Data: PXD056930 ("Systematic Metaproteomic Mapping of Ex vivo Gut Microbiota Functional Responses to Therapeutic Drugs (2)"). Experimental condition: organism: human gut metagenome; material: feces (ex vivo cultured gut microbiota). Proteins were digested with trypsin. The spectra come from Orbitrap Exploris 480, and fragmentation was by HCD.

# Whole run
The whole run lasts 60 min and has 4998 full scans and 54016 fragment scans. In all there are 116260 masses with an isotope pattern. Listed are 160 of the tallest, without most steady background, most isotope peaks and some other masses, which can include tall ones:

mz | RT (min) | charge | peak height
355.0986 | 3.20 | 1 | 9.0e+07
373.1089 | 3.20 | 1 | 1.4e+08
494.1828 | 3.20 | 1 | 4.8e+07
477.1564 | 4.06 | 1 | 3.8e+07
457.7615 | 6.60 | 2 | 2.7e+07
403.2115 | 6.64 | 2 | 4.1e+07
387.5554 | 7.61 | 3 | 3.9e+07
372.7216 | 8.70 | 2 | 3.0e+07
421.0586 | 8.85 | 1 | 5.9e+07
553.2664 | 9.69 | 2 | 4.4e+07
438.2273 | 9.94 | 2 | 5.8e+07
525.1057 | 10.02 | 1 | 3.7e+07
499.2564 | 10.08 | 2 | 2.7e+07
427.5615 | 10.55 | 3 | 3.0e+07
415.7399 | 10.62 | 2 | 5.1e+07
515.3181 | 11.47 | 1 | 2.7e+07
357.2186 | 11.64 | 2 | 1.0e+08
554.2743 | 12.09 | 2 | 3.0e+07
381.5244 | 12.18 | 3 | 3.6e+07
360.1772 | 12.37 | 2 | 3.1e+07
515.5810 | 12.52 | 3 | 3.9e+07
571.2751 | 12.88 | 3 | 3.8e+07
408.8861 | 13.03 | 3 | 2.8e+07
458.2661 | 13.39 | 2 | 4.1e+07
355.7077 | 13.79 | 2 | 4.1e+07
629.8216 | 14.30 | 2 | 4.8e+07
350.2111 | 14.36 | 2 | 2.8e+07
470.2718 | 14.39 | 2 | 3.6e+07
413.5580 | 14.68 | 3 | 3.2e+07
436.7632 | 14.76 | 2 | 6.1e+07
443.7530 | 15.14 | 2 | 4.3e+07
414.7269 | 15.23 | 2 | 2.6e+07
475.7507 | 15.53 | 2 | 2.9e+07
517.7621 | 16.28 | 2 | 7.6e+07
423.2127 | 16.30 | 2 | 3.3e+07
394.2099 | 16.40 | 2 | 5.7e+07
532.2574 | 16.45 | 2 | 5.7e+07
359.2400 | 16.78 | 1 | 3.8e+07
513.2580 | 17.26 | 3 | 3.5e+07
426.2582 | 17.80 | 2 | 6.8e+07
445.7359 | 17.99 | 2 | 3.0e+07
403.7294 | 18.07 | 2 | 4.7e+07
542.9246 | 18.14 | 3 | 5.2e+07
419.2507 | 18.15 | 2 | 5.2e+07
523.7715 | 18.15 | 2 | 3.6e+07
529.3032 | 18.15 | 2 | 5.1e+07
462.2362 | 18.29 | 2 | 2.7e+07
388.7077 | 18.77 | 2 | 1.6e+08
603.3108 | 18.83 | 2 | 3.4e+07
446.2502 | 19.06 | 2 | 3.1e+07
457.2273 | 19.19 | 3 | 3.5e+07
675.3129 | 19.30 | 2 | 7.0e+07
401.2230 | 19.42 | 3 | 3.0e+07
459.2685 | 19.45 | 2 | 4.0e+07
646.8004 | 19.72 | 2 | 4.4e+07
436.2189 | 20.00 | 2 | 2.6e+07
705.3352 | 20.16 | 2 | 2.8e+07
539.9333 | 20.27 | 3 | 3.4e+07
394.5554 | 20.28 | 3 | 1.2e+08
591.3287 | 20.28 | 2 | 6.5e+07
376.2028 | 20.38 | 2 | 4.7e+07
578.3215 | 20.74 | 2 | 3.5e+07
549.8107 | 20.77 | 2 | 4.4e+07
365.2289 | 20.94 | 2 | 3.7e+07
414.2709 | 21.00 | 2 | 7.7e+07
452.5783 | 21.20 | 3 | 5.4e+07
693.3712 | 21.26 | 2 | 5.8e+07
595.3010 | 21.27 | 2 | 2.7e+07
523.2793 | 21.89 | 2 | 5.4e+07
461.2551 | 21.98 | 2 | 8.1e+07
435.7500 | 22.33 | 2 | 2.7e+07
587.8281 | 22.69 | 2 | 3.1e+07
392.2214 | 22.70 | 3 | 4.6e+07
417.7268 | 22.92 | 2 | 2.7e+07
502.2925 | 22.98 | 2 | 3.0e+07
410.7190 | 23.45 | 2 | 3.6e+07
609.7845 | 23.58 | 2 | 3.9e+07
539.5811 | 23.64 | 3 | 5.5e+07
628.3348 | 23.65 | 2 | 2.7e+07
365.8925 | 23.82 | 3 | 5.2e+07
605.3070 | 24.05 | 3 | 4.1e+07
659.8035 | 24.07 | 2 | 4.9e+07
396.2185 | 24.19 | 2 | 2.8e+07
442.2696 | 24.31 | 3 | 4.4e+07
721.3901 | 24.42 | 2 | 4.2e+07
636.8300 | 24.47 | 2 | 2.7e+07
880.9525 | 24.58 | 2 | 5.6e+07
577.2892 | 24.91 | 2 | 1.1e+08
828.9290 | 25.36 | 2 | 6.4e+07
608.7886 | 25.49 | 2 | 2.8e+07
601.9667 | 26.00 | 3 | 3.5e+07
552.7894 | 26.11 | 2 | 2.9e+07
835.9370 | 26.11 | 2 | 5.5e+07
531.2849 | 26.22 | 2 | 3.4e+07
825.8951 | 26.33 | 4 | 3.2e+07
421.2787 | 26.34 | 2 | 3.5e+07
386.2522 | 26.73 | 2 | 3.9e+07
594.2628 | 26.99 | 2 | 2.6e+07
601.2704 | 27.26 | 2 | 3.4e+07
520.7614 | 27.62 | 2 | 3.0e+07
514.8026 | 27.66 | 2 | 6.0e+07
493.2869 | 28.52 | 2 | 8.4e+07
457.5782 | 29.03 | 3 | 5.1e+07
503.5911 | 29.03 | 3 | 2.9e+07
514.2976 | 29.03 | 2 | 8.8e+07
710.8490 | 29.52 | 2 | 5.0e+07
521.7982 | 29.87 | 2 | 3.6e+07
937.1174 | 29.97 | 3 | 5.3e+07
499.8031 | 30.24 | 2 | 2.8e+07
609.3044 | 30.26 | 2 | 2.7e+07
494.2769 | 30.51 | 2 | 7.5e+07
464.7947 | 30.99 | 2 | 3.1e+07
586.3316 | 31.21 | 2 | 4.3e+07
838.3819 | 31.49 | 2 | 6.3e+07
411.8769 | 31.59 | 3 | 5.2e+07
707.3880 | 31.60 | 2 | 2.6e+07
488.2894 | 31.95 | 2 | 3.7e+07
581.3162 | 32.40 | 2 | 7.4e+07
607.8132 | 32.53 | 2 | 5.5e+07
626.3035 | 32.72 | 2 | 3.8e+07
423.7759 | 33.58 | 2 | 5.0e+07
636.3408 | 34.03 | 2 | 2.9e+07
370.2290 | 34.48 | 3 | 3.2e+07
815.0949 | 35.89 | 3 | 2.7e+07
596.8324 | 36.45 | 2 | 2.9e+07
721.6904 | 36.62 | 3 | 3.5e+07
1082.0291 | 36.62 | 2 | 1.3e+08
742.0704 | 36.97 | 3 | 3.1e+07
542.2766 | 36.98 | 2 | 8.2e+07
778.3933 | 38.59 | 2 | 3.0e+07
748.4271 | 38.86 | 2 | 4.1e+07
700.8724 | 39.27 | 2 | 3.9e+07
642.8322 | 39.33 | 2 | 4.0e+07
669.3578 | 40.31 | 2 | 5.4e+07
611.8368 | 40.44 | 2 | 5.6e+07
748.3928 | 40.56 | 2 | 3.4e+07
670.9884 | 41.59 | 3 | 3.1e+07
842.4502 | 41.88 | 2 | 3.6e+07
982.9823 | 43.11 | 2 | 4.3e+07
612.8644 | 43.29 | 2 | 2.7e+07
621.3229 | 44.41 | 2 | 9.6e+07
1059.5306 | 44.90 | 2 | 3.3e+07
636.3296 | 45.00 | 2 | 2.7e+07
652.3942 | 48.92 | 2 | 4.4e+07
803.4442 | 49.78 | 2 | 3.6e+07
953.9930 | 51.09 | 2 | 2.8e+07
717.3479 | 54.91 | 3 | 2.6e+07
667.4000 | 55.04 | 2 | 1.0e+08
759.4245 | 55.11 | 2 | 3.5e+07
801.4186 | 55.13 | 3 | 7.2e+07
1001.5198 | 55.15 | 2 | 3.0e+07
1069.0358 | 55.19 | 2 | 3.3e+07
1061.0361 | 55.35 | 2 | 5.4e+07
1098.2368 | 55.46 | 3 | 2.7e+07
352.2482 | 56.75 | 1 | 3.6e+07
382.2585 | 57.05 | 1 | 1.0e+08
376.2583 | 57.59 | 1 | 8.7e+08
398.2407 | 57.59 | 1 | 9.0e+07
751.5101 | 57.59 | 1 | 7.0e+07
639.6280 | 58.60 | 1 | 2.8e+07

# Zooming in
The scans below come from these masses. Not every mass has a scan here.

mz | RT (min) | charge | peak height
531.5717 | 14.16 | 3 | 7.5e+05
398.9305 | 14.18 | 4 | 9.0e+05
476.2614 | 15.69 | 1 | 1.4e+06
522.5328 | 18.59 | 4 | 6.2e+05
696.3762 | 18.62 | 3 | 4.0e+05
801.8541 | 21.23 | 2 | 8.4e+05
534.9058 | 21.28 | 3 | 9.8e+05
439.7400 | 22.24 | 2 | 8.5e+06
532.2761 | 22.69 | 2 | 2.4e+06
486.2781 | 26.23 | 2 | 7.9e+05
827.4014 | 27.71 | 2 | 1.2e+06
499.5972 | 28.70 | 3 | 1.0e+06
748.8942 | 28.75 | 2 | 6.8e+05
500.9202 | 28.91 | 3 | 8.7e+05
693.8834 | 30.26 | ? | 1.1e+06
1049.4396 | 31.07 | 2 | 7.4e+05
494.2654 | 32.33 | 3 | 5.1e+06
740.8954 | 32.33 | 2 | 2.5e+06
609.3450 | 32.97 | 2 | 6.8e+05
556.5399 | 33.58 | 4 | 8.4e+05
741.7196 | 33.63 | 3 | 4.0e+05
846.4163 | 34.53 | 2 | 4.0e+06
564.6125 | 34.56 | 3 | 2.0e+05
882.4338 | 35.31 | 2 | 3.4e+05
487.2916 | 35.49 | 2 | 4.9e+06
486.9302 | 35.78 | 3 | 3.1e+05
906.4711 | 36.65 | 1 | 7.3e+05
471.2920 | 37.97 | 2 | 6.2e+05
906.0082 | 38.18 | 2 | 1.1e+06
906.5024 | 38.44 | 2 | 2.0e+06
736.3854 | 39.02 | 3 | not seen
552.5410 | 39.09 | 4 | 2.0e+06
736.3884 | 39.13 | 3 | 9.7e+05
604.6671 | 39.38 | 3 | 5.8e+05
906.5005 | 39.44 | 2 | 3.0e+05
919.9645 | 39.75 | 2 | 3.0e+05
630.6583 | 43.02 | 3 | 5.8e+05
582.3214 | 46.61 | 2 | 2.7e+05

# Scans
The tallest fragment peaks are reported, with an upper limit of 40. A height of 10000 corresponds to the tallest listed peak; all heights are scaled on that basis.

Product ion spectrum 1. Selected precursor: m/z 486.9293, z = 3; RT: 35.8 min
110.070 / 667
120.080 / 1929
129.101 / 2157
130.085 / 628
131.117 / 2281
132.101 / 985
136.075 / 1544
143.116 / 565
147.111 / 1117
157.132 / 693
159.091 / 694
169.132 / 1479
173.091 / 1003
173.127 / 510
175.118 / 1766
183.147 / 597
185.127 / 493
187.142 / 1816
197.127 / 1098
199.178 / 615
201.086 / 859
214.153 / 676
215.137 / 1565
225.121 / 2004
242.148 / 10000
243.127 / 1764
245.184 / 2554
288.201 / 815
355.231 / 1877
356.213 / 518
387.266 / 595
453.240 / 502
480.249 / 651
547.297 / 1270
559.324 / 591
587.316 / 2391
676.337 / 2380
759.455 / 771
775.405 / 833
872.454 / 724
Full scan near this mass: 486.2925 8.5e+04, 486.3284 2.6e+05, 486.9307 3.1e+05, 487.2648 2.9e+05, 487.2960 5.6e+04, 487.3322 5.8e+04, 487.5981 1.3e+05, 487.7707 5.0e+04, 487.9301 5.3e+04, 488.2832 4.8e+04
Match: no confident match

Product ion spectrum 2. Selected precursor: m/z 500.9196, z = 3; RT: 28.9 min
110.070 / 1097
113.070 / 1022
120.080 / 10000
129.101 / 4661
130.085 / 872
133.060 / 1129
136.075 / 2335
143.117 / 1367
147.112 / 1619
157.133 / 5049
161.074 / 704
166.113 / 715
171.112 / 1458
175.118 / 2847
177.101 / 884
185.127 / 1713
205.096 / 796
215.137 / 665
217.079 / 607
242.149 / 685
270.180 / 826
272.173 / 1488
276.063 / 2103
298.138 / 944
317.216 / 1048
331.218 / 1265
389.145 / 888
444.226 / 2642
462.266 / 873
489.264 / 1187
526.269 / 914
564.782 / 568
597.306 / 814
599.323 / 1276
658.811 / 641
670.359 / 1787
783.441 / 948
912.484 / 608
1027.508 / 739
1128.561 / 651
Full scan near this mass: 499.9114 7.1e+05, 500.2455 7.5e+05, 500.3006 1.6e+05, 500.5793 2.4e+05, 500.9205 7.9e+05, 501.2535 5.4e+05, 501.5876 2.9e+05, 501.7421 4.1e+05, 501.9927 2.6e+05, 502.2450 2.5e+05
Match: ALGMTDELAHSSIR (0.99)
Fragment assignments:
imm. H 110.07
a2 157.13
y1 175.12
b2 185.13
b3 242.15
y4 462.27
y10++ 564.78
y5 599.32
y12++ 658.81
y6 670.36
y7 783.44
y8 912.48
y9 1027.51
y10 1128.56

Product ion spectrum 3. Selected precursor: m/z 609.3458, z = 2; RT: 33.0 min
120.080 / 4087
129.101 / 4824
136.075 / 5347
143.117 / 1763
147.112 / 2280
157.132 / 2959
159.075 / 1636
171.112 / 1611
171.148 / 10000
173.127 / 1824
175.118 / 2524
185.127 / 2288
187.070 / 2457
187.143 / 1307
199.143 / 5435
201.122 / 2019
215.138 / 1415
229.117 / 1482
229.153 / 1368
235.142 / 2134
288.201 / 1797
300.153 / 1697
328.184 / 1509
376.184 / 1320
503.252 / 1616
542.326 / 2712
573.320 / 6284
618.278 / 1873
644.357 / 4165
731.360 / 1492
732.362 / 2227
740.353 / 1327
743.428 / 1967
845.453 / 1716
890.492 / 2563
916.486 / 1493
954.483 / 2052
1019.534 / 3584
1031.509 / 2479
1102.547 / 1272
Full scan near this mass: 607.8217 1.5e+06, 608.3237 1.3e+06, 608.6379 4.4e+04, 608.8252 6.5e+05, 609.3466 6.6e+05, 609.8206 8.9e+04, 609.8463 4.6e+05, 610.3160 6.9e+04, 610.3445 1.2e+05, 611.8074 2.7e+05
Match: VVEFVAPSIEK (0.99)
Fragment assignments:
imm. F 120.08
y1-H2O 129.10
internal-VA-CO 143.12
y1 147.11
internal-VA 171.11
a2 171.15
internal-SI-CO 173.13
b2 199.14
internal-SI 201.12
internal-VE 229.12
b3 328.18
internal-VEF 376.18
y5 573.32
y6 644.36
y7 743.43
y8 890.49
y9 1019.53

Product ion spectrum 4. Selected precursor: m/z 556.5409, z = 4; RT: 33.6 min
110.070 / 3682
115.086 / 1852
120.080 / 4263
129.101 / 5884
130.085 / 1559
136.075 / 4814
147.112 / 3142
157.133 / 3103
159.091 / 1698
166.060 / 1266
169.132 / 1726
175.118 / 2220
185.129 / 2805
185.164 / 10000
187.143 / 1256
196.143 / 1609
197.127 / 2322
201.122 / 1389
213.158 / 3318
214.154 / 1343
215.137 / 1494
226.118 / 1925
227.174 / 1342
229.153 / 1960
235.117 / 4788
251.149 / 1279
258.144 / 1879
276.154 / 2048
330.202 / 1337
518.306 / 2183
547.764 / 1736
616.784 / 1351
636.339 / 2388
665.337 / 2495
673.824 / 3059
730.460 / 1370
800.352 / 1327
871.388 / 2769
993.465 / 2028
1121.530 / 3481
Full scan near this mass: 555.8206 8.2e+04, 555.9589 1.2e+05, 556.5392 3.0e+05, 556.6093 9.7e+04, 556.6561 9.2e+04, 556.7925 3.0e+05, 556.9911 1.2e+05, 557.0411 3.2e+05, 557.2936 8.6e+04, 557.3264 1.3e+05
Match: VIPHLVAM[Oxidation]PQGAWYRPDEK (0.90)
Fragment assignments:
imm. H 110.07
y1-H2O 129.10
y1-NH3 130.09
imm. Y 136.08
y1 147.11
imm. W 159.09
a2 185.16
b2 213.16
internal-PQ 226.12
internal-PH 235.12
internal-HL 251.15
y2-H2O 258.14
y2 276.15
internal-PHLVA 518.31
y10-NH3++ 616.78
internal-PHLVAM[Oxidation] 665.34
y11++ 673.82
b7 730.46
y7 993.47
y9 1121.53

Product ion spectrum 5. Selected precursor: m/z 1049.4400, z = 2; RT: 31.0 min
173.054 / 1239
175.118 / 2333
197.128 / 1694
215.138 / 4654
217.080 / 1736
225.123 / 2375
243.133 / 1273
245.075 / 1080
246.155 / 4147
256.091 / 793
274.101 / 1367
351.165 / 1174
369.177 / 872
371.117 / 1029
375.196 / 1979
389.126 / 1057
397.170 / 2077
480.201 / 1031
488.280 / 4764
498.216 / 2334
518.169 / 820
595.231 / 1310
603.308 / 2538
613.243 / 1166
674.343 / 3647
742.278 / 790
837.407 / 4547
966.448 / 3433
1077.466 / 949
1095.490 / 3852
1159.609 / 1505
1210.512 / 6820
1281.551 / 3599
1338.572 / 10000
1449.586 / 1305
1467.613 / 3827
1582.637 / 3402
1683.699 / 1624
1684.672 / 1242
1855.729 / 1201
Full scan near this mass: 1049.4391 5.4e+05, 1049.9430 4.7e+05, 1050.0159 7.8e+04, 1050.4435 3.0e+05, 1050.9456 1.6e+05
Match: ELGDTDEGADEEYADLEAR (0.99)
Fragment assignments:
internal-GD 173.05
y1 175.12
a2 215.14
internal-DT 217.08
b2-H2O 225.12
b2 243.13
internal-DE 245.08
y2 246.16
internal-GDT-H2O 256.09
internal-GDT 274.10
y3 375.20
internal-GDTD 389.13
b4-H2O 397.17
y4 488.28
b5-H2O 498.22
y5 603.31
b6-H2O 613.24
y6 674.34
b7-H2O 742.28
y7 837.41
y8 966.45
y9 1095.49
y10 1210.51
y11 1281.55
y12 1338.57
y13 1467.61
y14 1582.64
y15 1683.70
y17 1855.73

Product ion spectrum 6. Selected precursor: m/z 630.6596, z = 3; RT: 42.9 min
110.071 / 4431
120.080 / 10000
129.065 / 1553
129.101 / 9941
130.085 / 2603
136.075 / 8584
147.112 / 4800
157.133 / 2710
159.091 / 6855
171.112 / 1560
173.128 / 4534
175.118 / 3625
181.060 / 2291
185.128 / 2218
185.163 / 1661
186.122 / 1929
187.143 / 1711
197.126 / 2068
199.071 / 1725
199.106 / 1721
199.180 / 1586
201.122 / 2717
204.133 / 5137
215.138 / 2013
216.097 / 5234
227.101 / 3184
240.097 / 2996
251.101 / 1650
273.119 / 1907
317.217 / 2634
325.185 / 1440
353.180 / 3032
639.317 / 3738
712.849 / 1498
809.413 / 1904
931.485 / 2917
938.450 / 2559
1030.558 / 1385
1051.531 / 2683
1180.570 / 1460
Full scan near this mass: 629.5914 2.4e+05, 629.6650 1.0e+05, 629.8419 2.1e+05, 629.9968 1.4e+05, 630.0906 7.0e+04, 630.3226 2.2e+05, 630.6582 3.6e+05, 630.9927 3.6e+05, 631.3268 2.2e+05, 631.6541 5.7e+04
Match: SQGAWDTLVHNTYVLGK at M+1 (0.90)
Fragment assignments:
imm. H 110.07
y1-H2O 129.10
y1-NH3 130.09
imm. Y 136.08
y1 147.11
imm. W 159.09
y2-H2O 186.12
b2-NH3 199.07
y2 204.13
b2 216.10
b3 273.12
y3 317.22
y8 931.49
y9 1030.56

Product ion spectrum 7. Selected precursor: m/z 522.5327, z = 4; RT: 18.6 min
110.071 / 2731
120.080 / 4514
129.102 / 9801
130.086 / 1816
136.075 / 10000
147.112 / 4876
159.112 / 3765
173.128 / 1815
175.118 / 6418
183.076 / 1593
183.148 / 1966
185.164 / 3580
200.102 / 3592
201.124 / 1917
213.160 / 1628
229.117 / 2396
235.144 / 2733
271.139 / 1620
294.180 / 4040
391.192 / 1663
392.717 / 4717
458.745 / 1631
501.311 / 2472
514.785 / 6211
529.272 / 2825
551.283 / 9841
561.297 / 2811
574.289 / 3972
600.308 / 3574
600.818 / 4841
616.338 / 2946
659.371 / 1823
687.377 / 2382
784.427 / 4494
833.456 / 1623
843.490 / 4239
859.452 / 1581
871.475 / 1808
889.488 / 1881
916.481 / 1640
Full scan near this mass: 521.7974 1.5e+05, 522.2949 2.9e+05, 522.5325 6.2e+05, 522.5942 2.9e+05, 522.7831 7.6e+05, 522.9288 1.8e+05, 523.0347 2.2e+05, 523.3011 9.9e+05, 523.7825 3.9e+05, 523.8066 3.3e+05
Match: VTKENTTIVGGAGDKDAIAAR (0.90)
Fragment assignments:
a2 173.13
y1 175.12
b2 201.12
y9++ 458.75
y5 501.31
y12++ 551.28
y13++ 600.82
y6 616.34
y8 859.45
y9 916.48

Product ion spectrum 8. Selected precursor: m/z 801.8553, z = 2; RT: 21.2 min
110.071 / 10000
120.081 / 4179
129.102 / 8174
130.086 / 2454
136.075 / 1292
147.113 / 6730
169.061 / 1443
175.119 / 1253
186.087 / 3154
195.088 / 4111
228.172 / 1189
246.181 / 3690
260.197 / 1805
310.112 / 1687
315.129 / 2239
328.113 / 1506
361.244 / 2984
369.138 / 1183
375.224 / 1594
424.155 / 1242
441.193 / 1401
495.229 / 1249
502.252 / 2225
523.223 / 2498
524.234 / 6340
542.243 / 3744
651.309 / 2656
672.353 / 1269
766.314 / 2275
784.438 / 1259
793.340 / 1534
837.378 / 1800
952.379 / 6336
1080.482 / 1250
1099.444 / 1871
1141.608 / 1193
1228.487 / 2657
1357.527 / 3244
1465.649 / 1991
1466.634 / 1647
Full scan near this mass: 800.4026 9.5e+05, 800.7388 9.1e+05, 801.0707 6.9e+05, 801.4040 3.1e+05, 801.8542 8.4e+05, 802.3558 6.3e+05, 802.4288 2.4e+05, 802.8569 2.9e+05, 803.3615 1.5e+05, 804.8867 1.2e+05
Match: HGDNVQDADFEEVK (0.99)
Fragment assignments:
imm. H 110.07
imm. F 120.08
y1-H2O 129.10
y1-NH3 130.09
y1 147.11
b2 195.09
y2-H2O 228.17
y2 246.18
b3 310.11
internal-QDA 315.13
y3 375.22
b4 424.16
a5 495.23
b5 523.22
b7 766.31
precursor-NH3++ 793.34
b9 952.38
y9 1080.48
b10 1099.44
b11 1228.49
b12 1357.53
y13 1465.65

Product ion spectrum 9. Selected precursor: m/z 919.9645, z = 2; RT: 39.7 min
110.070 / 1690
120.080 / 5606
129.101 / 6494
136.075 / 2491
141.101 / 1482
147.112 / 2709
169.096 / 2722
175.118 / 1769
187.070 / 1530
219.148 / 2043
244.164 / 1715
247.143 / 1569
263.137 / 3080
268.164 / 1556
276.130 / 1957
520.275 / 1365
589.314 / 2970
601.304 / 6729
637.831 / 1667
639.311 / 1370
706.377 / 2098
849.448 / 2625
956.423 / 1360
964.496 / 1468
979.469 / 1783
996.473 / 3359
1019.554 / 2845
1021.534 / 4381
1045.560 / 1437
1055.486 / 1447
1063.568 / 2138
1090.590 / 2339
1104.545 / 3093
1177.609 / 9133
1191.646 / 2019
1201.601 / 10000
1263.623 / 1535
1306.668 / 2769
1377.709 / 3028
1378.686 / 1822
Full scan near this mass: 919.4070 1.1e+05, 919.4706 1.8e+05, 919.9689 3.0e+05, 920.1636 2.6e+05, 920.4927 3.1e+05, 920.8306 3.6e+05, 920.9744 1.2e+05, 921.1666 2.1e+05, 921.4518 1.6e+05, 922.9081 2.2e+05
Match: GEFQADTAVAGLQAAYAR (0.90)
Fragment assignments:
imm. F 120.08
imm. Y 136.08
y1 175.12
b2 187.07
y8 849.45
y10 1019.55
y11 1090.59
y12 1191.65
y13 1306.67
y14 1377.71

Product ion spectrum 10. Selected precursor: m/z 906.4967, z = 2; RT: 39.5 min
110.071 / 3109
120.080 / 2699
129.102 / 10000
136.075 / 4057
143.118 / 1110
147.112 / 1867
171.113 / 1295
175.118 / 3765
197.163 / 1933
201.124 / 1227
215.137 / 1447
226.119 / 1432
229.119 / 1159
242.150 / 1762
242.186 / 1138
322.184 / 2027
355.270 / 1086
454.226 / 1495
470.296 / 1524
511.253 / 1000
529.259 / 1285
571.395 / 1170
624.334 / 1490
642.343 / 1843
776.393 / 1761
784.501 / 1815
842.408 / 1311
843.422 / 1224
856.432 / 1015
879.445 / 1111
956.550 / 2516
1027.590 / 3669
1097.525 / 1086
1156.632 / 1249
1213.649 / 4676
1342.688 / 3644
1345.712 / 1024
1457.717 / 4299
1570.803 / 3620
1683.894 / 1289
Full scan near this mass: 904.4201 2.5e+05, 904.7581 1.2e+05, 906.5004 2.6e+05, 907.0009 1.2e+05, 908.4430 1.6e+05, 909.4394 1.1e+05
Match: KLLDQ[Deamidated]GEAGDNVGLLLR (0.99)
Fragment assignments:
internal-GL-CO 143.12
internal-GL 171.11
y1 175.12
internal-LD-CO 201.12
internal-LD 229.12
b2 242.19
b3 355.27
b4 470.30
y5 571.40
y7 784.50
b8 856.43
y9 956.55
y10 1027.59
y11 1156.63
y12 1213.65
y13 1342.69
y14 1457.72
y15 1570.80
y16 1683.89

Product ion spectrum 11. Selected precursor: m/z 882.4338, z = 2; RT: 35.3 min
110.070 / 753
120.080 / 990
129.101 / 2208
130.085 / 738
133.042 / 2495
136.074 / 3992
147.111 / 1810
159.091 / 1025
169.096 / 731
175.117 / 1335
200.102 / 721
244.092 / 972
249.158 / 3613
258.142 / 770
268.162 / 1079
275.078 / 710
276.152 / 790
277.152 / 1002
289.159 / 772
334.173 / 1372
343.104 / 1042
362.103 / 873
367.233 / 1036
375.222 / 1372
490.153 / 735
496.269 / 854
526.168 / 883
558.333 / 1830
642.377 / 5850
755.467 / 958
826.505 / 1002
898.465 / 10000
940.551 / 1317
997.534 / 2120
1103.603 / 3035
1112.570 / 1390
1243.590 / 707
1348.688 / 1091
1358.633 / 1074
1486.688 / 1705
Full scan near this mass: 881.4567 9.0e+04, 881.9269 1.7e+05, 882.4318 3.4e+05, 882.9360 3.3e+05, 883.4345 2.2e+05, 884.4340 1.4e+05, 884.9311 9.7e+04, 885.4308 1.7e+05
Match: EAC[Carbamidomethyl]NSVYNALPAVVEK (0.99)
Fragment assignments:
y1-H2O 129.10
y1-NH3 130.09
imm. C(cam) 133.04
imm. Y 136.07
y1 147.11
y2-H2O 258.14
internal-PAV 268.16
y2 276.15
b3-H2O 343.10
internal-PAVV 367.23
y3 375.22
y6 642.38
y7 755.47
y8 826.51
y9 940.55
y10 1103.60

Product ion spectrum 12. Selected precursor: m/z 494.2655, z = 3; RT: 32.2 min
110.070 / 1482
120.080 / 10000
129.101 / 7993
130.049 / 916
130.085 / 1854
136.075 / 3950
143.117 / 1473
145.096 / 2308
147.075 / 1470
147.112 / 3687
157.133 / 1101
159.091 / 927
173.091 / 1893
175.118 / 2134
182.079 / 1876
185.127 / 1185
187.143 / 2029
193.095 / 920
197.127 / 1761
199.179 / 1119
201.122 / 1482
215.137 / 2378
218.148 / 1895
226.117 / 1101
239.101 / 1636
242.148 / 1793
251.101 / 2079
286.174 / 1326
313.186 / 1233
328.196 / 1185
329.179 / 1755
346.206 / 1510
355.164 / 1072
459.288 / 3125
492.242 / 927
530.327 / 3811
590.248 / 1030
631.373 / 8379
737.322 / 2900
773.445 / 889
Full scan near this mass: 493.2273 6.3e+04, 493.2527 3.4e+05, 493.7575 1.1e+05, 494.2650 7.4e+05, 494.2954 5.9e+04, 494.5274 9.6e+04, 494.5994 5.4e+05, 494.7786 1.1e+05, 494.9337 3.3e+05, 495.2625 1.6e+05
Match: MNKSEFITALQAK (0.99)
Fragment assignments:
imm. F 120.08
y1-H2O 129.10
y1-NH3 130.09
internal-TA-CO 145.10
y1 147.11
internal-AL-CO 157.13
internal-TA 173.09
internal-AL 185.13
internal-IT-CO 187.14
internal-IT-H2O 197.13
y2-NH3 201.12
internal-IT 215.14
y2 218.15
internal-LQ 242.15
internal-ITA 286.17
internal-ALQ 313.19
y3-H2O 328.20
y3-NH3 329.18
y3 346.21
y4 459.29
internal-KSEF 492.24
y5 530.33
y6 631.37
b6 737.32

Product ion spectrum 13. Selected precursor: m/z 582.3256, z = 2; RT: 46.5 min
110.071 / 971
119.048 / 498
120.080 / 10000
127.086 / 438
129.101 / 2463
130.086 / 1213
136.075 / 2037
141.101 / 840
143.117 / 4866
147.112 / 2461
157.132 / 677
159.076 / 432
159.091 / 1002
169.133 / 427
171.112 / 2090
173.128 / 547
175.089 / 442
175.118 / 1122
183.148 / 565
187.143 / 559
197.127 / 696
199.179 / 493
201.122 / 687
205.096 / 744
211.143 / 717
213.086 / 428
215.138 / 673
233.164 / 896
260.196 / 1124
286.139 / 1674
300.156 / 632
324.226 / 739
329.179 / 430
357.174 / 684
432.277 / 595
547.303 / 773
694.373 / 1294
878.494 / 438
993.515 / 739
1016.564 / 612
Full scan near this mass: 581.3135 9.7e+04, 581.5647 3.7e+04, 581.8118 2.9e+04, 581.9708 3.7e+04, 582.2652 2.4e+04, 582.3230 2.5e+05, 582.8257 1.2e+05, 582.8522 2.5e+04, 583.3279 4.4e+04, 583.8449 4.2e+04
Match: FGDNFPLLIK (0.70)
Fragment assignments:
imm. F 120.08
y1-H2O 129.10
y1-NH3 130.09
y1 147.11
b2 205.10
y2 260.20
internal-PLL 324.23
y9 1016.56

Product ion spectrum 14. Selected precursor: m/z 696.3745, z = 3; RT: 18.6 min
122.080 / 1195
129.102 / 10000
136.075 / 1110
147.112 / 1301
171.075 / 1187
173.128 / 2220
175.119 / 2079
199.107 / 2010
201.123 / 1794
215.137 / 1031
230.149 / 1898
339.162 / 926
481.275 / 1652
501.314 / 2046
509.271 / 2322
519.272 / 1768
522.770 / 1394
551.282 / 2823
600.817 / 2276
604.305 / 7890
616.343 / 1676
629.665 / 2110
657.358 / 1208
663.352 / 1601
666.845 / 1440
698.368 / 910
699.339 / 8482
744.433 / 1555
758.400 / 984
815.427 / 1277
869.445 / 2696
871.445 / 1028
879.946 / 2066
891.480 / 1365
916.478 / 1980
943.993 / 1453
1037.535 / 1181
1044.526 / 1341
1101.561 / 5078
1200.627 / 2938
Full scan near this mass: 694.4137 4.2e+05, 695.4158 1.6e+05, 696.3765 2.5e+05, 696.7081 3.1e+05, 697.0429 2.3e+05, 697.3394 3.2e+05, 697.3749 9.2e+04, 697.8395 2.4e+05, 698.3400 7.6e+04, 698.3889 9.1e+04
Same neutral mass as scan 7, at another charge and at about the same time. The peaks in common include scan 7's b2, y1, y5, y6, y9, y12++ and y13++.
Match: VTKENTTIVGGAGDKDAIAAR (0.99)
Fragment assignments:
a2 173.13
y1 175.12
b2 201.12
internal-TI 215.14
internal-TK 230.15
y5 501.31
y11++ 522.77
y12++ 551.28
y13++ 600.82
y6 616.34
y19+++ 629.67
y14++ 657.36
y20+++ 663.35
y7 744.43
y16++ 758.40
y17++ 815.43
y18-NH3++ 871.45
y18++ 879.95
y9 916.48
y19++ 943.99
y11 1044.53
y12 1101.56
y13 1200.63

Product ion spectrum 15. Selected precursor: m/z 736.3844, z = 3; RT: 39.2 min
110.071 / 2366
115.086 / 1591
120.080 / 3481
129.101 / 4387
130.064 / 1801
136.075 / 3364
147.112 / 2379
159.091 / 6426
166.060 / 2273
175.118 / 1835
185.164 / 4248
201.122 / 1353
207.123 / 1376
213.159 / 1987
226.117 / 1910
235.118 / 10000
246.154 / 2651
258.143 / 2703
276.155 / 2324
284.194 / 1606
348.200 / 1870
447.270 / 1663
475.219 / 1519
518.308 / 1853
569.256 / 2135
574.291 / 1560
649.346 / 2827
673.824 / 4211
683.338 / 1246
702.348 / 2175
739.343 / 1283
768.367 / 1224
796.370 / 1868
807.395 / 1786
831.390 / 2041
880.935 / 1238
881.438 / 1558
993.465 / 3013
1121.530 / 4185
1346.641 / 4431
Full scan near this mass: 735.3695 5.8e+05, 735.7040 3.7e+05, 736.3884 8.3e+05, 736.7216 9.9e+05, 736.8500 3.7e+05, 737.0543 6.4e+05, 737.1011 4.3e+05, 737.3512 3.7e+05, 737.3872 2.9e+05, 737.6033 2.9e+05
Relative to scan 4, the neutral mass is about 16.00 Da lighter. Recurring here: that scan's b2, y1, y2, y7, y9 and y11++.
Match: VIPHLVAMPQGAWYRPDEK (0.99)
Fragment assignments:
imm. H 110.07
y1-H2O 129.10
imm. Y 136.08
y1 147.11
imm. W 159.09
a2 185.16
internal-PH-CO 207.12
b2 213.16
internal-PQ 226.12
internal-PH 235.12
y2-H2O 258.14
y2 276.16
internal-LVA 284.19
internal-IPH 348.20
b4 447.27
internal-PHLVA 518.31
internal-PHLVAM 649.35
y11++ 673.82
y12++ 739.34
y6 807.40
y15++ 880.94
y15++ M+1 881.44
y7 993.47
y9 1121.53
y11 1346.64

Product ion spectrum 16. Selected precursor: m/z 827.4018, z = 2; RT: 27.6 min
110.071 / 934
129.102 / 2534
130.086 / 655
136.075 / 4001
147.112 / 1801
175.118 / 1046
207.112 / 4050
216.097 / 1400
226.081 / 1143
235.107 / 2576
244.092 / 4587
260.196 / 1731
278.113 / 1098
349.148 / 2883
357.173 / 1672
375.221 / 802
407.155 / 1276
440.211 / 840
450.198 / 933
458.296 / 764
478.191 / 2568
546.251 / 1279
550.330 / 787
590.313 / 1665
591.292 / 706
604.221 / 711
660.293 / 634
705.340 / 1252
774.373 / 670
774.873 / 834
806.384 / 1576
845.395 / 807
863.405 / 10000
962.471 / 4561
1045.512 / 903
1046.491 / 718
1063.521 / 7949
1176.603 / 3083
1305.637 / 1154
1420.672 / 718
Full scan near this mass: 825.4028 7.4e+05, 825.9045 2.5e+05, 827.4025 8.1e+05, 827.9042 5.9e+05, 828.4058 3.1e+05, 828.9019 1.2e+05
Match: AYNELTVGTDNTDLK (0.99)
Fragment assignments:
y1-H2O 129.10
y1-NH3 130.09
imm. Y 136.08
y1 147.11
a2 207.11
internal-NT 216.10
internal-NE-H2O 226.08
b2 235.11
internal-NE 244.09
y2 260.20
internal-YN 278.11
b3 349.15
internal-NEL 357.17
y3 375.22
internal-YNE 407.16
a4 450.20
b4 478.19
y5 590.31
y6 705.34
y7 806.38
y8-H2O 845.40
y8 863.41
y9 962.47
y10-H2O 1045.51
y10 1063.52
y11 1176.60
y12 1305.64

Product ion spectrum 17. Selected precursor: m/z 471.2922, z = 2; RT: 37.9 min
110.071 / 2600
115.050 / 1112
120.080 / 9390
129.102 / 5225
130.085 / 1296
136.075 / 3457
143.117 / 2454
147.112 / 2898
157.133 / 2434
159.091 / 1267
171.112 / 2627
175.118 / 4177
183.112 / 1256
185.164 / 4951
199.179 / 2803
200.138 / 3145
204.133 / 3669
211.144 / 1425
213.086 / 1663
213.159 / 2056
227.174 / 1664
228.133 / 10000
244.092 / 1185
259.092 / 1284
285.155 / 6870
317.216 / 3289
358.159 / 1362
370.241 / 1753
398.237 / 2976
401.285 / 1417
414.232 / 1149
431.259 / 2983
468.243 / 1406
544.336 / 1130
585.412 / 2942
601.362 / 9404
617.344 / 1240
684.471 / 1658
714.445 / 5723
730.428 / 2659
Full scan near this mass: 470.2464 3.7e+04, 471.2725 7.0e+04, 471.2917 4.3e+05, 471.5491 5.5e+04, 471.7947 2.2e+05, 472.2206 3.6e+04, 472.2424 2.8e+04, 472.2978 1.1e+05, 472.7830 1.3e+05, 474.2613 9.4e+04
Match: GGILGINIGK (0.99)
Fragment assignments:
b2 115.05
y1-H2O 129.10
y1-NH3 130.09
y1 147.11
a3 200.14
y2 204.13
b3 228.13
internal-GIN 285.16
y3 317.22
a5 370.24
b5 398.24
y4-NH3 414.23
y4 431.26
y5 544.34
y6 601.36
y7 714.45

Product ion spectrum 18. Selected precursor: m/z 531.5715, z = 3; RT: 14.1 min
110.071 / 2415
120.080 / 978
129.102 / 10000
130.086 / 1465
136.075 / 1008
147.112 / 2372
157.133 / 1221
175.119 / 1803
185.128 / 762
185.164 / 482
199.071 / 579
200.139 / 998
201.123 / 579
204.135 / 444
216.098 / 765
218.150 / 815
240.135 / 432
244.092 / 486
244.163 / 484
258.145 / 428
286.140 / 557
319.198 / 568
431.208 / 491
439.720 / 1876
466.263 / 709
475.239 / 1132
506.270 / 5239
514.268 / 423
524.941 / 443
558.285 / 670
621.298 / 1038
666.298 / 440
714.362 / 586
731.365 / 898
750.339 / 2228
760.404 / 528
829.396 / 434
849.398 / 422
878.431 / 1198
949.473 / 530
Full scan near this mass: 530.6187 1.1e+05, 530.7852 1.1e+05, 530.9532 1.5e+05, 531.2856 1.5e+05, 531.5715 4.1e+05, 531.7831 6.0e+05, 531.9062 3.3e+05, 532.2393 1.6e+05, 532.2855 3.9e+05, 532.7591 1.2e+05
Match: NEEDKENMHFTAK (0.90)
Fragment assignments:
imm. H 110.07
imm. F 120.08
y1-H2O 129.10
y1-NH3 130.09
y1 147.11
y2-H2O 200.14
y2-NH3 201.12
a2 216.10
y2 218.15
b2 244.09
y3 319.20
y4 466.26

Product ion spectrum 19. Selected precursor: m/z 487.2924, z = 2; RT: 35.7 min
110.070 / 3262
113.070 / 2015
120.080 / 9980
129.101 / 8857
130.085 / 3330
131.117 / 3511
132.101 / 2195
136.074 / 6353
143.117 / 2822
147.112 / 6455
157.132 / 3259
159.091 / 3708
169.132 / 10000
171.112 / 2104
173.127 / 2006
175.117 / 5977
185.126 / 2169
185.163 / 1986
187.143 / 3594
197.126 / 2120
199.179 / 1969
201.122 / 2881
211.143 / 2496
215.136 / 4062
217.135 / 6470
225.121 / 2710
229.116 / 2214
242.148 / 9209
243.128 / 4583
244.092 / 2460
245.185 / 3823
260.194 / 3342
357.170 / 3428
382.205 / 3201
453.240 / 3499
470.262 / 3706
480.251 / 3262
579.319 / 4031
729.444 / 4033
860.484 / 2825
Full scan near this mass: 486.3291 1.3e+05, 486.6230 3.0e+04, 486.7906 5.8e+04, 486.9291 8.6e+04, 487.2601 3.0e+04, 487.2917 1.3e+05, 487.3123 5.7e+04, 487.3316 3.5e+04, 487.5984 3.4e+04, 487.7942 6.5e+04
Match: LMNELLLK (0.80)
Fragment assignments:
y1-H2O 129.10
y1-NH3 130.09
y1 147.11
a2 217.14
y2 260.19
y6 729.44
y7 860.48

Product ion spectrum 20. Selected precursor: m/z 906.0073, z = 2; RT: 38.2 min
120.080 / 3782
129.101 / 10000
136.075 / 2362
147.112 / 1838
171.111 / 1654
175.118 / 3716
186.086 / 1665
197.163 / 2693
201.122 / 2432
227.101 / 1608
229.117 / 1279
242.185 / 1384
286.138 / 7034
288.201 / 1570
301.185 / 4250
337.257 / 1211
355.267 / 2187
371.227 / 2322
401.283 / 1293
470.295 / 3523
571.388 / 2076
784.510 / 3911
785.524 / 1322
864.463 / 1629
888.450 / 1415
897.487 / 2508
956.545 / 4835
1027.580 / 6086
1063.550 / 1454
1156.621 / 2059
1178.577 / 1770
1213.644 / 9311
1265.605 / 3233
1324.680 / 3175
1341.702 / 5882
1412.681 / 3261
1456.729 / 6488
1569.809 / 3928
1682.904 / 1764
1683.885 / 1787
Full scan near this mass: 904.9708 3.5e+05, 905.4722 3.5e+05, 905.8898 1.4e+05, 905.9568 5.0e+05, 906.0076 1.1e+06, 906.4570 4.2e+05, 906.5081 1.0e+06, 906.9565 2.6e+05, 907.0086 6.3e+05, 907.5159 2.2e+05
Against scan 10, this peptide measures about 0.98 Da lighter. Shared peaks include scan 10's b3, b4, y1, y5, y9, y10, y11 and y12. Shifted by that mass: that scan's y13 to 1341.70, y14 to 1456.73, y15 to 1569.81, y16 to 1682.90.
Match: KLLDQGEAGDNVGLLLR (0.99)
Fragment assignments:
internal-GL 171.11
y1 175.12
internal-QG 186.09
internal-LD-CO 201.12
internal-LD 229.12
b2 242.19
y2 288.20
b3-H2O 337.26
b3 355.27
y3 401.28
b4 470.30
y5 571.39
precursor-NH3++ 897.49
y9 956.55
y10 1027.58
y11 1156.62
y12 1213.64
y13-NH3 1324.68
y13 1341.70
y14 1456.73
y15 1569.81
y16 1682.90

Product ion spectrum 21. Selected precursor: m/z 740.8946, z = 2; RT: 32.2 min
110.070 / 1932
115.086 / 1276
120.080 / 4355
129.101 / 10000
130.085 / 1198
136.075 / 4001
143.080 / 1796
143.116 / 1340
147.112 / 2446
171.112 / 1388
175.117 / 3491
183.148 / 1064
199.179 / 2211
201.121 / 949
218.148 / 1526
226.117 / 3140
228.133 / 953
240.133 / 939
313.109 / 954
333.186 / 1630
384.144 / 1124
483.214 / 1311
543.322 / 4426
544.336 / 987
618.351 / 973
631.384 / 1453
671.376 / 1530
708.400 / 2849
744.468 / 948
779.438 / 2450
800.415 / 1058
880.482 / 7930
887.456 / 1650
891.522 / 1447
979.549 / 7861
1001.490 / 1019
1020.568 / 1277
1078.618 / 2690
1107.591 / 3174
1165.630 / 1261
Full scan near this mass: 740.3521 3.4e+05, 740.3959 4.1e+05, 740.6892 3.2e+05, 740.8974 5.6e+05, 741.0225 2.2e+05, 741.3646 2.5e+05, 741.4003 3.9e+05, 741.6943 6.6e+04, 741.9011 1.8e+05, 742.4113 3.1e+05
Same neutral mass as scan 12, at another charge and at about the same time. Shared peaks include that scan's y1, y2 and y6.
Match: MNKSEFITALQAK (0.99)
Fragment assignments:
imm. F 120.08
y1-H2O 129.10
y1-NH3 130.09
y1 147.11
y2-NH3 201.12
y2 218.15
y11++ 618.35
y6 631.38
y7 744.47
y8 891.52
y9 1020.57
y10 1107.59
Probably co-isolated: FDGNAC[Carbamidomethyl]VLLNNNSEQPIGTR (3+, m/z 740.36): y1 175.12, y3 333.19, y5 543.32, y6 671.38, y8 887.46, y9 1001.49

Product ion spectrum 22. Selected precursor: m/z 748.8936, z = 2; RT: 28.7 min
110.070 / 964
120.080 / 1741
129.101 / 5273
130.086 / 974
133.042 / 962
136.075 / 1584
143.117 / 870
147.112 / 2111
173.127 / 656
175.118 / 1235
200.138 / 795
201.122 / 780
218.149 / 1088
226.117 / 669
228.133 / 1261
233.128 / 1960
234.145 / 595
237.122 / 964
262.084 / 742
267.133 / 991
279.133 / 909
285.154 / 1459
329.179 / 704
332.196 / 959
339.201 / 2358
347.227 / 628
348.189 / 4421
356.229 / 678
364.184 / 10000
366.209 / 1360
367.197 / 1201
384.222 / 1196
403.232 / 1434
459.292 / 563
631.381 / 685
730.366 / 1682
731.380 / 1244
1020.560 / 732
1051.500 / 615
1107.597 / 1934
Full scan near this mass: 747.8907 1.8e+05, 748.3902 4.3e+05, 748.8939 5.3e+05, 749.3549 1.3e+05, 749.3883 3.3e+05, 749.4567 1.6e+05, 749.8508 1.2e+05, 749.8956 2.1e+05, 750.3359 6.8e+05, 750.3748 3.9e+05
Against scan 12, this peptide measures about 16.00 Da heavier. Shared peaks include that scan's y1, y2 and y4.
Match: M[Oxidation]NKSEFITALQAK (0.99)
Fragment assignments:
imm. F 120.08
y1-H2O 129.10
y1-NH3 130.09
y1 147.11
y2-H2O 200.14
y2-NH3 201.12
y2 218.15
b2 262.08
y3-NH3 329.18
y4 459.29
y9 1020.56
y10 1107.60

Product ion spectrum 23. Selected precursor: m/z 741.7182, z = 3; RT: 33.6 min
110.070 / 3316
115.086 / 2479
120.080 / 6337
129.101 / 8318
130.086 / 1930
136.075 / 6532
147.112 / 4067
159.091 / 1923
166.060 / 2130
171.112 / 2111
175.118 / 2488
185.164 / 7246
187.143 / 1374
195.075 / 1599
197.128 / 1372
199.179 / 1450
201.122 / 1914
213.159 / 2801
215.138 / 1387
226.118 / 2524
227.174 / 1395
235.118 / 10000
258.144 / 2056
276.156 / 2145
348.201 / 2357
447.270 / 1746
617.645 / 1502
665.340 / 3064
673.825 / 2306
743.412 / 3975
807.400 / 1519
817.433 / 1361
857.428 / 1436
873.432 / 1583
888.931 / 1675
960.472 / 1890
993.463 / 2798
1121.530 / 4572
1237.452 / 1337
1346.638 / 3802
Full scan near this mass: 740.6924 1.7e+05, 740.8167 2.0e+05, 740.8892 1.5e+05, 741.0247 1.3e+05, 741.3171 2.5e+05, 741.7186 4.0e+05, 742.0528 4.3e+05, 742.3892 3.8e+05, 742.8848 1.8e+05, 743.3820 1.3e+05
Same neutral mass as scan 4, in a different charge state and at about the same time. Recurring here: scan 4's b2, y1, y2, y7, y9 and y11++.
Match: VIPHLVAM[Oxidation]PQGAWYRPDEK (0.90)
Fragment assignments:
imm. H 110.07
y1-H2O 129.10
y1-NH3 130.09
imm. Y 136.08
y1 147.11
imm. W 159.09
internal-VA 171.11
a2 185.16
b2 213.16
internal-PQ 226.12
internal-PH 235.12
y2-H2O 258.14
y2 276.16
internal-IPH 348.20
b4 447.27
internal-PHLVAM[Oxidation] 665.34
y11++ 673.83
y6 807.40
y15++ 888.93
y7 993.46
y9 1121.53
y11 1346.64

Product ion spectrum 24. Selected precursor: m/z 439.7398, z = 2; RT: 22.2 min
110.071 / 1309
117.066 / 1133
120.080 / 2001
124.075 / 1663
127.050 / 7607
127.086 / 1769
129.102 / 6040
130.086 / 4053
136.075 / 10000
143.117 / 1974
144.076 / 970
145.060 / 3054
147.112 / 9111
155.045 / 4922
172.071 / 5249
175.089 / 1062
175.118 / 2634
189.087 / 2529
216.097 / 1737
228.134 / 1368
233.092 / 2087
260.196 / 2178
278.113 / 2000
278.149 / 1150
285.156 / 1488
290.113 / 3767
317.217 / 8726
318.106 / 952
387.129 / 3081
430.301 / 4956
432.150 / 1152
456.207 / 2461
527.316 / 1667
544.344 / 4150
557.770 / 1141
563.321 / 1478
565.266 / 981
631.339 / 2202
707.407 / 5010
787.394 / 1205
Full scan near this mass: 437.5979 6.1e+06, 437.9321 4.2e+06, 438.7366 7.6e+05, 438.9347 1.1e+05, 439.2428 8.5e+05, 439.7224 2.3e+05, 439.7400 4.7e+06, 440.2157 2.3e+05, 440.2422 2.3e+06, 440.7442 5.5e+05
Match: GNYNIGLK (0.99)
Fragment assignments:
y1-H2O 129.10
y1-NH3 130.09
imm. Y 136.08
a2 144.08
y1 147.11
b2-NH3 155.05
b2 172.07
internal-NI 228.13
y2 260.20
internal-NY 278.11
internal-NIG 285.16
y3 317.22
b3-NH3 318.11
y4 430.30
b4-NH3 432.15
y5-NH3 527.32
y5 544.34
y6 707.41

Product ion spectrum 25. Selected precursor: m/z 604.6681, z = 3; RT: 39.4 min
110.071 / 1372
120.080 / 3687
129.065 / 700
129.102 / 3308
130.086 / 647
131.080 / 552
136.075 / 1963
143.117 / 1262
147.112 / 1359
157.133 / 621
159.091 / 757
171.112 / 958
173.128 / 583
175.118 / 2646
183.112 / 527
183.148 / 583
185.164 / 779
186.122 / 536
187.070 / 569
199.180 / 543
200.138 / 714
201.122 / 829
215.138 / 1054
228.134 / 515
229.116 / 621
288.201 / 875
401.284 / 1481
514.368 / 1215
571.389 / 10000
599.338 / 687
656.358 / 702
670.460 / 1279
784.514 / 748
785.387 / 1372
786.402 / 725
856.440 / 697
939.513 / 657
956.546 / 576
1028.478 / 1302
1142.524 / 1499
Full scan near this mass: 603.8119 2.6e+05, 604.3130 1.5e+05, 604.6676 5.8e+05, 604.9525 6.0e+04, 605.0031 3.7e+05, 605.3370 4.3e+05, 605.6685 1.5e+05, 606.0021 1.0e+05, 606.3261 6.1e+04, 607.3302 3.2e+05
Same neutral mass as scan 10, in a different charge state and at about the same time. Shared peaks include that scan's b8, y1, y5 and y9.
Match: KLLDQ[Deamidated]GEAGDNVGLLLR (0.95)
Fragment assignments:
internal-AG 129.07
internal-GL-CO 143.12
internal-GL 171.11
y1 175.12
internal-Q[Deamidated]G 187.07
internal-LD-CO 201.12
internal-LD 229.12
y2 288.20
y3 401.28
y4 514.37
y5 571.39
b5 599.34
b6 656.36
y6 670.46
b8 856.44
y9-NH3 939.51
y9 956.55
b10 1028.48
b11 1142.52

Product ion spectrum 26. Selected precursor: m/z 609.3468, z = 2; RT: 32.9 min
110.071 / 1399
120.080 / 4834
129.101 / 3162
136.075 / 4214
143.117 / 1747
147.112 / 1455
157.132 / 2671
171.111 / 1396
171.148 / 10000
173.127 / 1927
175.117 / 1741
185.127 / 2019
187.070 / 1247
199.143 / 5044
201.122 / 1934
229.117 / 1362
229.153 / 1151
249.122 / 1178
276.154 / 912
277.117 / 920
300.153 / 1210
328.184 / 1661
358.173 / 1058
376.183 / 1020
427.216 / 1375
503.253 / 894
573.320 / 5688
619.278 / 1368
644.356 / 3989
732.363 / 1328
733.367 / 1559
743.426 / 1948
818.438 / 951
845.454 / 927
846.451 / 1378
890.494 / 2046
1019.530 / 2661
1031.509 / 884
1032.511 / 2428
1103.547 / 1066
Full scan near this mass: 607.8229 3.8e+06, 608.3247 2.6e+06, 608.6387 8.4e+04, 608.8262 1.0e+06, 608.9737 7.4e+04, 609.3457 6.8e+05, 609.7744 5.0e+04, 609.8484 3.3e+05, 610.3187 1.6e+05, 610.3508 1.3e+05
The same precursor as scan 3 and at about the same time. The peaks in common include scan 3's b2, b3, y1, y5, y6, y7, y8 and y9.
Match: VVEFVAPSIEK (0.90)
Fragment assignments:
imm. F 120.08
y1-H2O 129.10
internal-VA-CO 143.12
y1 147.11
internal-VA 171.11
a2 171.15
internal-SI-CO 173.13
b2 199.14
internal-SI 201.12
internal-VE 229.12
internal-EF-CO 249.12
y2 276.15
internal-EF 277.12
b3 328.18
internal-VEF-H2O 358.17
internal-VEF 376.18
internal-PSIE 427.22
y5 573.32
y6 644.36
y7 743.43
y8 890.49
y9 1019.53

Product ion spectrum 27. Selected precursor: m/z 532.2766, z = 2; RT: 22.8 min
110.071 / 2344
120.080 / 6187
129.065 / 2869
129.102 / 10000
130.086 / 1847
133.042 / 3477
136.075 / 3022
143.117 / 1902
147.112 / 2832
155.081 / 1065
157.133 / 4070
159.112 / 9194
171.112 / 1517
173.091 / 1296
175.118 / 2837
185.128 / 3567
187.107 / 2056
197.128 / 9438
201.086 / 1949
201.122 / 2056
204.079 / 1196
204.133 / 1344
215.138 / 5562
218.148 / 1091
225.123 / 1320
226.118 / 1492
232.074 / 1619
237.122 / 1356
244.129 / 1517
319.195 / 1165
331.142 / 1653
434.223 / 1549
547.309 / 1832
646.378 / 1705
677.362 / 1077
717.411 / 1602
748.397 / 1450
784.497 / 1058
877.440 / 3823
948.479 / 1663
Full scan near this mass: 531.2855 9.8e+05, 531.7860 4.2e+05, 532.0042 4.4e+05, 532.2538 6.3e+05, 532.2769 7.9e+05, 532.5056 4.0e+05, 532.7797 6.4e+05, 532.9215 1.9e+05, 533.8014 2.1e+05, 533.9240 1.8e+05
Match: SVC[Carbamidomethyl]AVIDATK (0.99)
Fragment assignments:
y1-H2O 129.10
y1-NH3 130.09
imm. C(cam) 133.04
y1 147.11
a2 159.11
b2 187.11
y3 319.20
internal-VC[Carbamidomethyl]A 331.14
y4 434.22
y5 547.31
y6 646.38
y7 717.41
y8 877.44

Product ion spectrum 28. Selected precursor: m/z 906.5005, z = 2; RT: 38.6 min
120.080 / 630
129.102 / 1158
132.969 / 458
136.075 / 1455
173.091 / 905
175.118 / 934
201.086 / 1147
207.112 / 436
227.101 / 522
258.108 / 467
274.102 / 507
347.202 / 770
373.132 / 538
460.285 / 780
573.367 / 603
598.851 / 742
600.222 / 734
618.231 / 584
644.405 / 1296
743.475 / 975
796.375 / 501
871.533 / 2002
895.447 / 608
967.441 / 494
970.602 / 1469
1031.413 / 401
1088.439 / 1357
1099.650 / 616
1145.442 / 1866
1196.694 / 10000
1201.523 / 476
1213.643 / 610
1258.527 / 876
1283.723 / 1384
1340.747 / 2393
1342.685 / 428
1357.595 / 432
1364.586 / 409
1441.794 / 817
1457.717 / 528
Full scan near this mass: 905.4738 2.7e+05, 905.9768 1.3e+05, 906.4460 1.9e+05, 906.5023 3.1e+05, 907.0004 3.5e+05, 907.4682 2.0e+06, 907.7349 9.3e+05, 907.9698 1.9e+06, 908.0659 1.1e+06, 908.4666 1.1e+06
Same precursor as scan 10. The peaks in common include that scan's y1, y12, y13 and y14.
Match: KLLDQ[Deamidated]GEAGDNVGLLLR (0.60); alternatively KLLDQGEAGDN[Deamidated]VGLLLR (0.20)
Same sequence; the site is what is uncertain.
Fragment assignments for the leading candidate:
y1 175.12
b9-H2O 895.45
y12 1213.64
y13 1342.69
y14 1457.72

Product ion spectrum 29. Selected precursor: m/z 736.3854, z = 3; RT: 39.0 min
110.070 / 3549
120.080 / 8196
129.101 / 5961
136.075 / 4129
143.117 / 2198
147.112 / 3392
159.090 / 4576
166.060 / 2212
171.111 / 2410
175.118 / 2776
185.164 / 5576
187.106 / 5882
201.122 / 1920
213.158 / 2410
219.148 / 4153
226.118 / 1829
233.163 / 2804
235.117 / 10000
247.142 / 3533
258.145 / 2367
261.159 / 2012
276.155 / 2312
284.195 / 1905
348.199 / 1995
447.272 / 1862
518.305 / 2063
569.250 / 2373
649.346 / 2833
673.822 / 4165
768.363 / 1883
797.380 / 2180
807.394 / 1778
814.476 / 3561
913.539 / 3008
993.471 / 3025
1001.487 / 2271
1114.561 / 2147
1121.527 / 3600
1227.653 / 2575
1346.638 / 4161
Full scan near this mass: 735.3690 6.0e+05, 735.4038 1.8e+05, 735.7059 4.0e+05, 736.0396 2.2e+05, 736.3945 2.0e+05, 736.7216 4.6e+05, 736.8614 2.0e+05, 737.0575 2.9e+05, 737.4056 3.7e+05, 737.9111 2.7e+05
Same precursor as scan 15 and at about the same time. Shared peaks include scan 15's b4, y1, y2, y6, y7, y9, y11 and y11++.
Match: VIPHLVAMPQGAWYRPDEK (0.90)
Fragment assignments:
imm. H 110.07
y1-H2O 129.10
imm. Y 136.08
y1 147.11
imm. W 159.09
a2 185.16
b2 213.16
y2-H2O 258.15
y2 276.16
internal-LVA 284.20
internal-IPH 348.20
b4 447.27
internal-PHLVA 518.31
internal-PHLVAM 649.35
y11++ 673.82
y6 807.39
y7 993.47
y9 1121.53
y11 1346.64

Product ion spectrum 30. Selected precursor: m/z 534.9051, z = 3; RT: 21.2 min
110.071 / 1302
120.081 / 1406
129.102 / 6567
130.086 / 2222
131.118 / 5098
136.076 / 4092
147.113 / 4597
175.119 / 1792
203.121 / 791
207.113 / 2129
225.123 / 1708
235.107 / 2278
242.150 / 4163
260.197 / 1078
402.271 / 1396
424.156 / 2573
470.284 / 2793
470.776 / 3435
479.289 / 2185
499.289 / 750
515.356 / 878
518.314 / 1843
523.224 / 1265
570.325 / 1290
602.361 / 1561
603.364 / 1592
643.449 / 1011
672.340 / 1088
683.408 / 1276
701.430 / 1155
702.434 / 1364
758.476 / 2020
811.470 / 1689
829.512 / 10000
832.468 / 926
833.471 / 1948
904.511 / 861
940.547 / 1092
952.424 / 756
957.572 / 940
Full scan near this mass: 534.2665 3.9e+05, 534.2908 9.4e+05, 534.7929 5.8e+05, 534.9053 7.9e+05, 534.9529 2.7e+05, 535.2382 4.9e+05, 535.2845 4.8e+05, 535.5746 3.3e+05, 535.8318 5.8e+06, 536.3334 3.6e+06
The same neutral mass as scan 8, at another charge and at about the same time. The peaks in common include scan 8's b4, b5 and y1.
Match: HGDNVQDADFEEVK (0.90)
Fragment assignments:
imm. H 110.07
imm. F 120.08
y1-H2O 129.10
y1-NH3 130.09
y1 147.11
b4 424.16
b5 523.22
y8 952.42
Probably co-isolated: LQADKIAALK (2+, m/z 535.83): b2 242.15, y2 260.20, y4 402.27, y5 515.36, y6 643.45, y7 758.48, b8 811.47, y8 829.51, y9 957.57

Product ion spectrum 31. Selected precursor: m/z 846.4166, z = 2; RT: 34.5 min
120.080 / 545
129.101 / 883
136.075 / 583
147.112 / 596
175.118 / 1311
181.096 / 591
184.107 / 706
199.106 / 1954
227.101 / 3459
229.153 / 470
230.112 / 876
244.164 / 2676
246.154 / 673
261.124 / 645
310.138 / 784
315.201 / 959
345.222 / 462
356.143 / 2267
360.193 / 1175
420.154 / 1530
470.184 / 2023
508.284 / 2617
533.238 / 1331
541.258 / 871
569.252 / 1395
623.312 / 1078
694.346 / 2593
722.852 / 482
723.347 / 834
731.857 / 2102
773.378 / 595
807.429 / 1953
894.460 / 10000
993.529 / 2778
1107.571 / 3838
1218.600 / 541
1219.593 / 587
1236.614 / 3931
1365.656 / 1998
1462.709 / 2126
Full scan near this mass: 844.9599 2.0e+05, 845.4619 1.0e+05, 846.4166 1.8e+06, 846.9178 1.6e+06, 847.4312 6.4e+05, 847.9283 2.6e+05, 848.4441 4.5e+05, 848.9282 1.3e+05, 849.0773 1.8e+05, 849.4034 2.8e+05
Match: AGTPEENVSLADYVAR (0.99)
Fragment assignments:
imm. Y 136.08
y1 175.12
internal-TP-H2O 181.10
internal-TP 199.11
internal-PE 227.10
b3 230.11
y2 246.15
y3 345.22
internal-PEE 356.14
internal-PEEN 470.18
y4 508.28
internal-PEENV 569.25
y5 623.31
y6 694.35
y13-H2O++ 722.85
y13-NH3++ 723.35
y13++ 731.86
y14-H2O++ 773.38
y7 807.43
y8 894.46
y9 993.53
y10 1107.57
y11-H2O 1218.60
y11-NH3 1219.59
y11 1236.61
y12 1365.66
y13 1462.71

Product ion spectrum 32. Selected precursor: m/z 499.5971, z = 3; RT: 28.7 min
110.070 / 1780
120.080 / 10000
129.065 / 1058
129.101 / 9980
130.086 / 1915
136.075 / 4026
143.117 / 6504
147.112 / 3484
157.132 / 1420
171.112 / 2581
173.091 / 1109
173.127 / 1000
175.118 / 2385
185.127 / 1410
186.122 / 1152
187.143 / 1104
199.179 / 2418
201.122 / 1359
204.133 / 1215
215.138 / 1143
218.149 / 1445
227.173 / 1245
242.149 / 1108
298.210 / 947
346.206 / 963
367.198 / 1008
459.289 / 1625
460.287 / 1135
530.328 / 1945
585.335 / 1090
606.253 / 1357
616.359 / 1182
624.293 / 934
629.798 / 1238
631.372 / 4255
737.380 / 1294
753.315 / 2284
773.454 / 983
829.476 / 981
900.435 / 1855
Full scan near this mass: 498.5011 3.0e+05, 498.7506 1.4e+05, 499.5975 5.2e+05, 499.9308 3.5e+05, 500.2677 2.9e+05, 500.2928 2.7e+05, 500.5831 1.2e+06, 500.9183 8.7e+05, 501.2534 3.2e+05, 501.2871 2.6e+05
The same neutral mass as scan 22, in a different charge state and at about the same time. Recurring here: that scan's y1, y2 and y4.
Match: M[Oxidation]NKSEFITALQAK (0.99)
Fragment assignments:
imm. F 120.08
y1-H2O 129.10
y1-NH3 130.09
y1 147.11
y2-NH3 201.12
y2 218.15
y3 346.21
y4 459.29
y5 530.33
b5 606.25
y6 631.37
b6 753.32

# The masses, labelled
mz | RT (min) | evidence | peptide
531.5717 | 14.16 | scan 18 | NEEDKENMHFTAK
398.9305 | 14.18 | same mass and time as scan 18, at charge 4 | NEEDKENMHFTAK
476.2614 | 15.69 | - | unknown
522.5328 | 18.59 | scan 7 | VTKENTTIVGGAGDKDAIAAR
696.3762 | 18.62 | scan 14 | VTKENTTIVGGAGDKDAIAAR
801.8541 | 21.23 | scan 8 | HGDNVQDADFEEVK
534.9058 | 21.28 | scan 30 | HGDNVQDADFEEVK
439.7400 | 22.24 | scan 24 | GNYNIGLK
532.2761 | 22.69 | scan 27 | SVC[Carbamidomethyl]AVIDATK
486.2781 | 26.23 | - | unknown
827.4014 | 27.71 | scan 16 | AYNELTVGTDNTDLK
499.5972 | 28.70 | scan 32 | M[Oxidation]NKSEFITALQAK
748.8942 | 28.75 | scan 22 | M[Oxidation]NKSEFITALQAK
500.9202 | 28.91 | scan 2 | ALGMTDELAHSSIR
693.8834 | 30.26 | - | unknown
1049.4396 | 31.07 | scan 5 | ELGDTDEGADEEYADLEAR
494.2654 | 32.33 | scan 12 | MNKSEFITALQAK
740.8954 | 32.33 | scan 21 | MNKSEFITALQAK
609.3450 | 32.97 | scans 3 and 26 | VVEFVAPSIEK
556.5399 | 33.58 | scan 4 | VIPHLVAM[Oxidation]PQGAWYRPDEK
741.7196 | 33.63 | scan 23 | VIPHLVAM[Oxidation]PQGAWYRPDEK
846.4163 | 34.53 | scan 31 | AGTPEENVSLADYVAR
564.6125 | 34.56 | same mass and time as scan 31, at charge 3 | AGTPEENVSLADYVAR
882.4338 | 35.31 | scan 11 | EAC[Carbamidomethyl]NSVYNALPAVVEK
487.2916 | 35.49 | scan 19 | LMNELLLK (uncertain)
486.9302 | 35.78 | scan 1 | unknown
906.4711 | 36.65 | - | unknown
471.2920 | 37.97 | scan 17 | GGILGINIGK
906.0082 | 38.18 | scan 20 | KLLDQGEAGDNVGLLLR
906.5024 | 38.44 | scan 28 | KLLDQ[Deamidated]GEAGDNVGLLLR (uncertain)
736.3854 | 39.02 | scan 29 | VIPHLVAMPQGAWYRPDEK
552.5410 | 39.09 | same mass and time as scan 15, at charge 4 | VIPHLVAMPQGAWYRPDEK
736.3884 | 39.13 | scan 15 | VIPHLVAMPQGAWYRPDEK
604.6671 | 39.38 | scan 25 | KLLDQ[Deamidated]GEAGDNVGLLLR
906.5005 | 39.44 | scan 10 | KLLDQ[Deamidated]GEAGDNVGLLLR
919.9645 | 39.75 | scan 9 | GEFQADTAVAGLQAAYAR
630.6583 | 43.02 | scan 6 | SQGAWDTLVHNTYVLGK at M+1
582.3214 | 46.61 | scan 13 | FGDNFPLLIK (uncertain)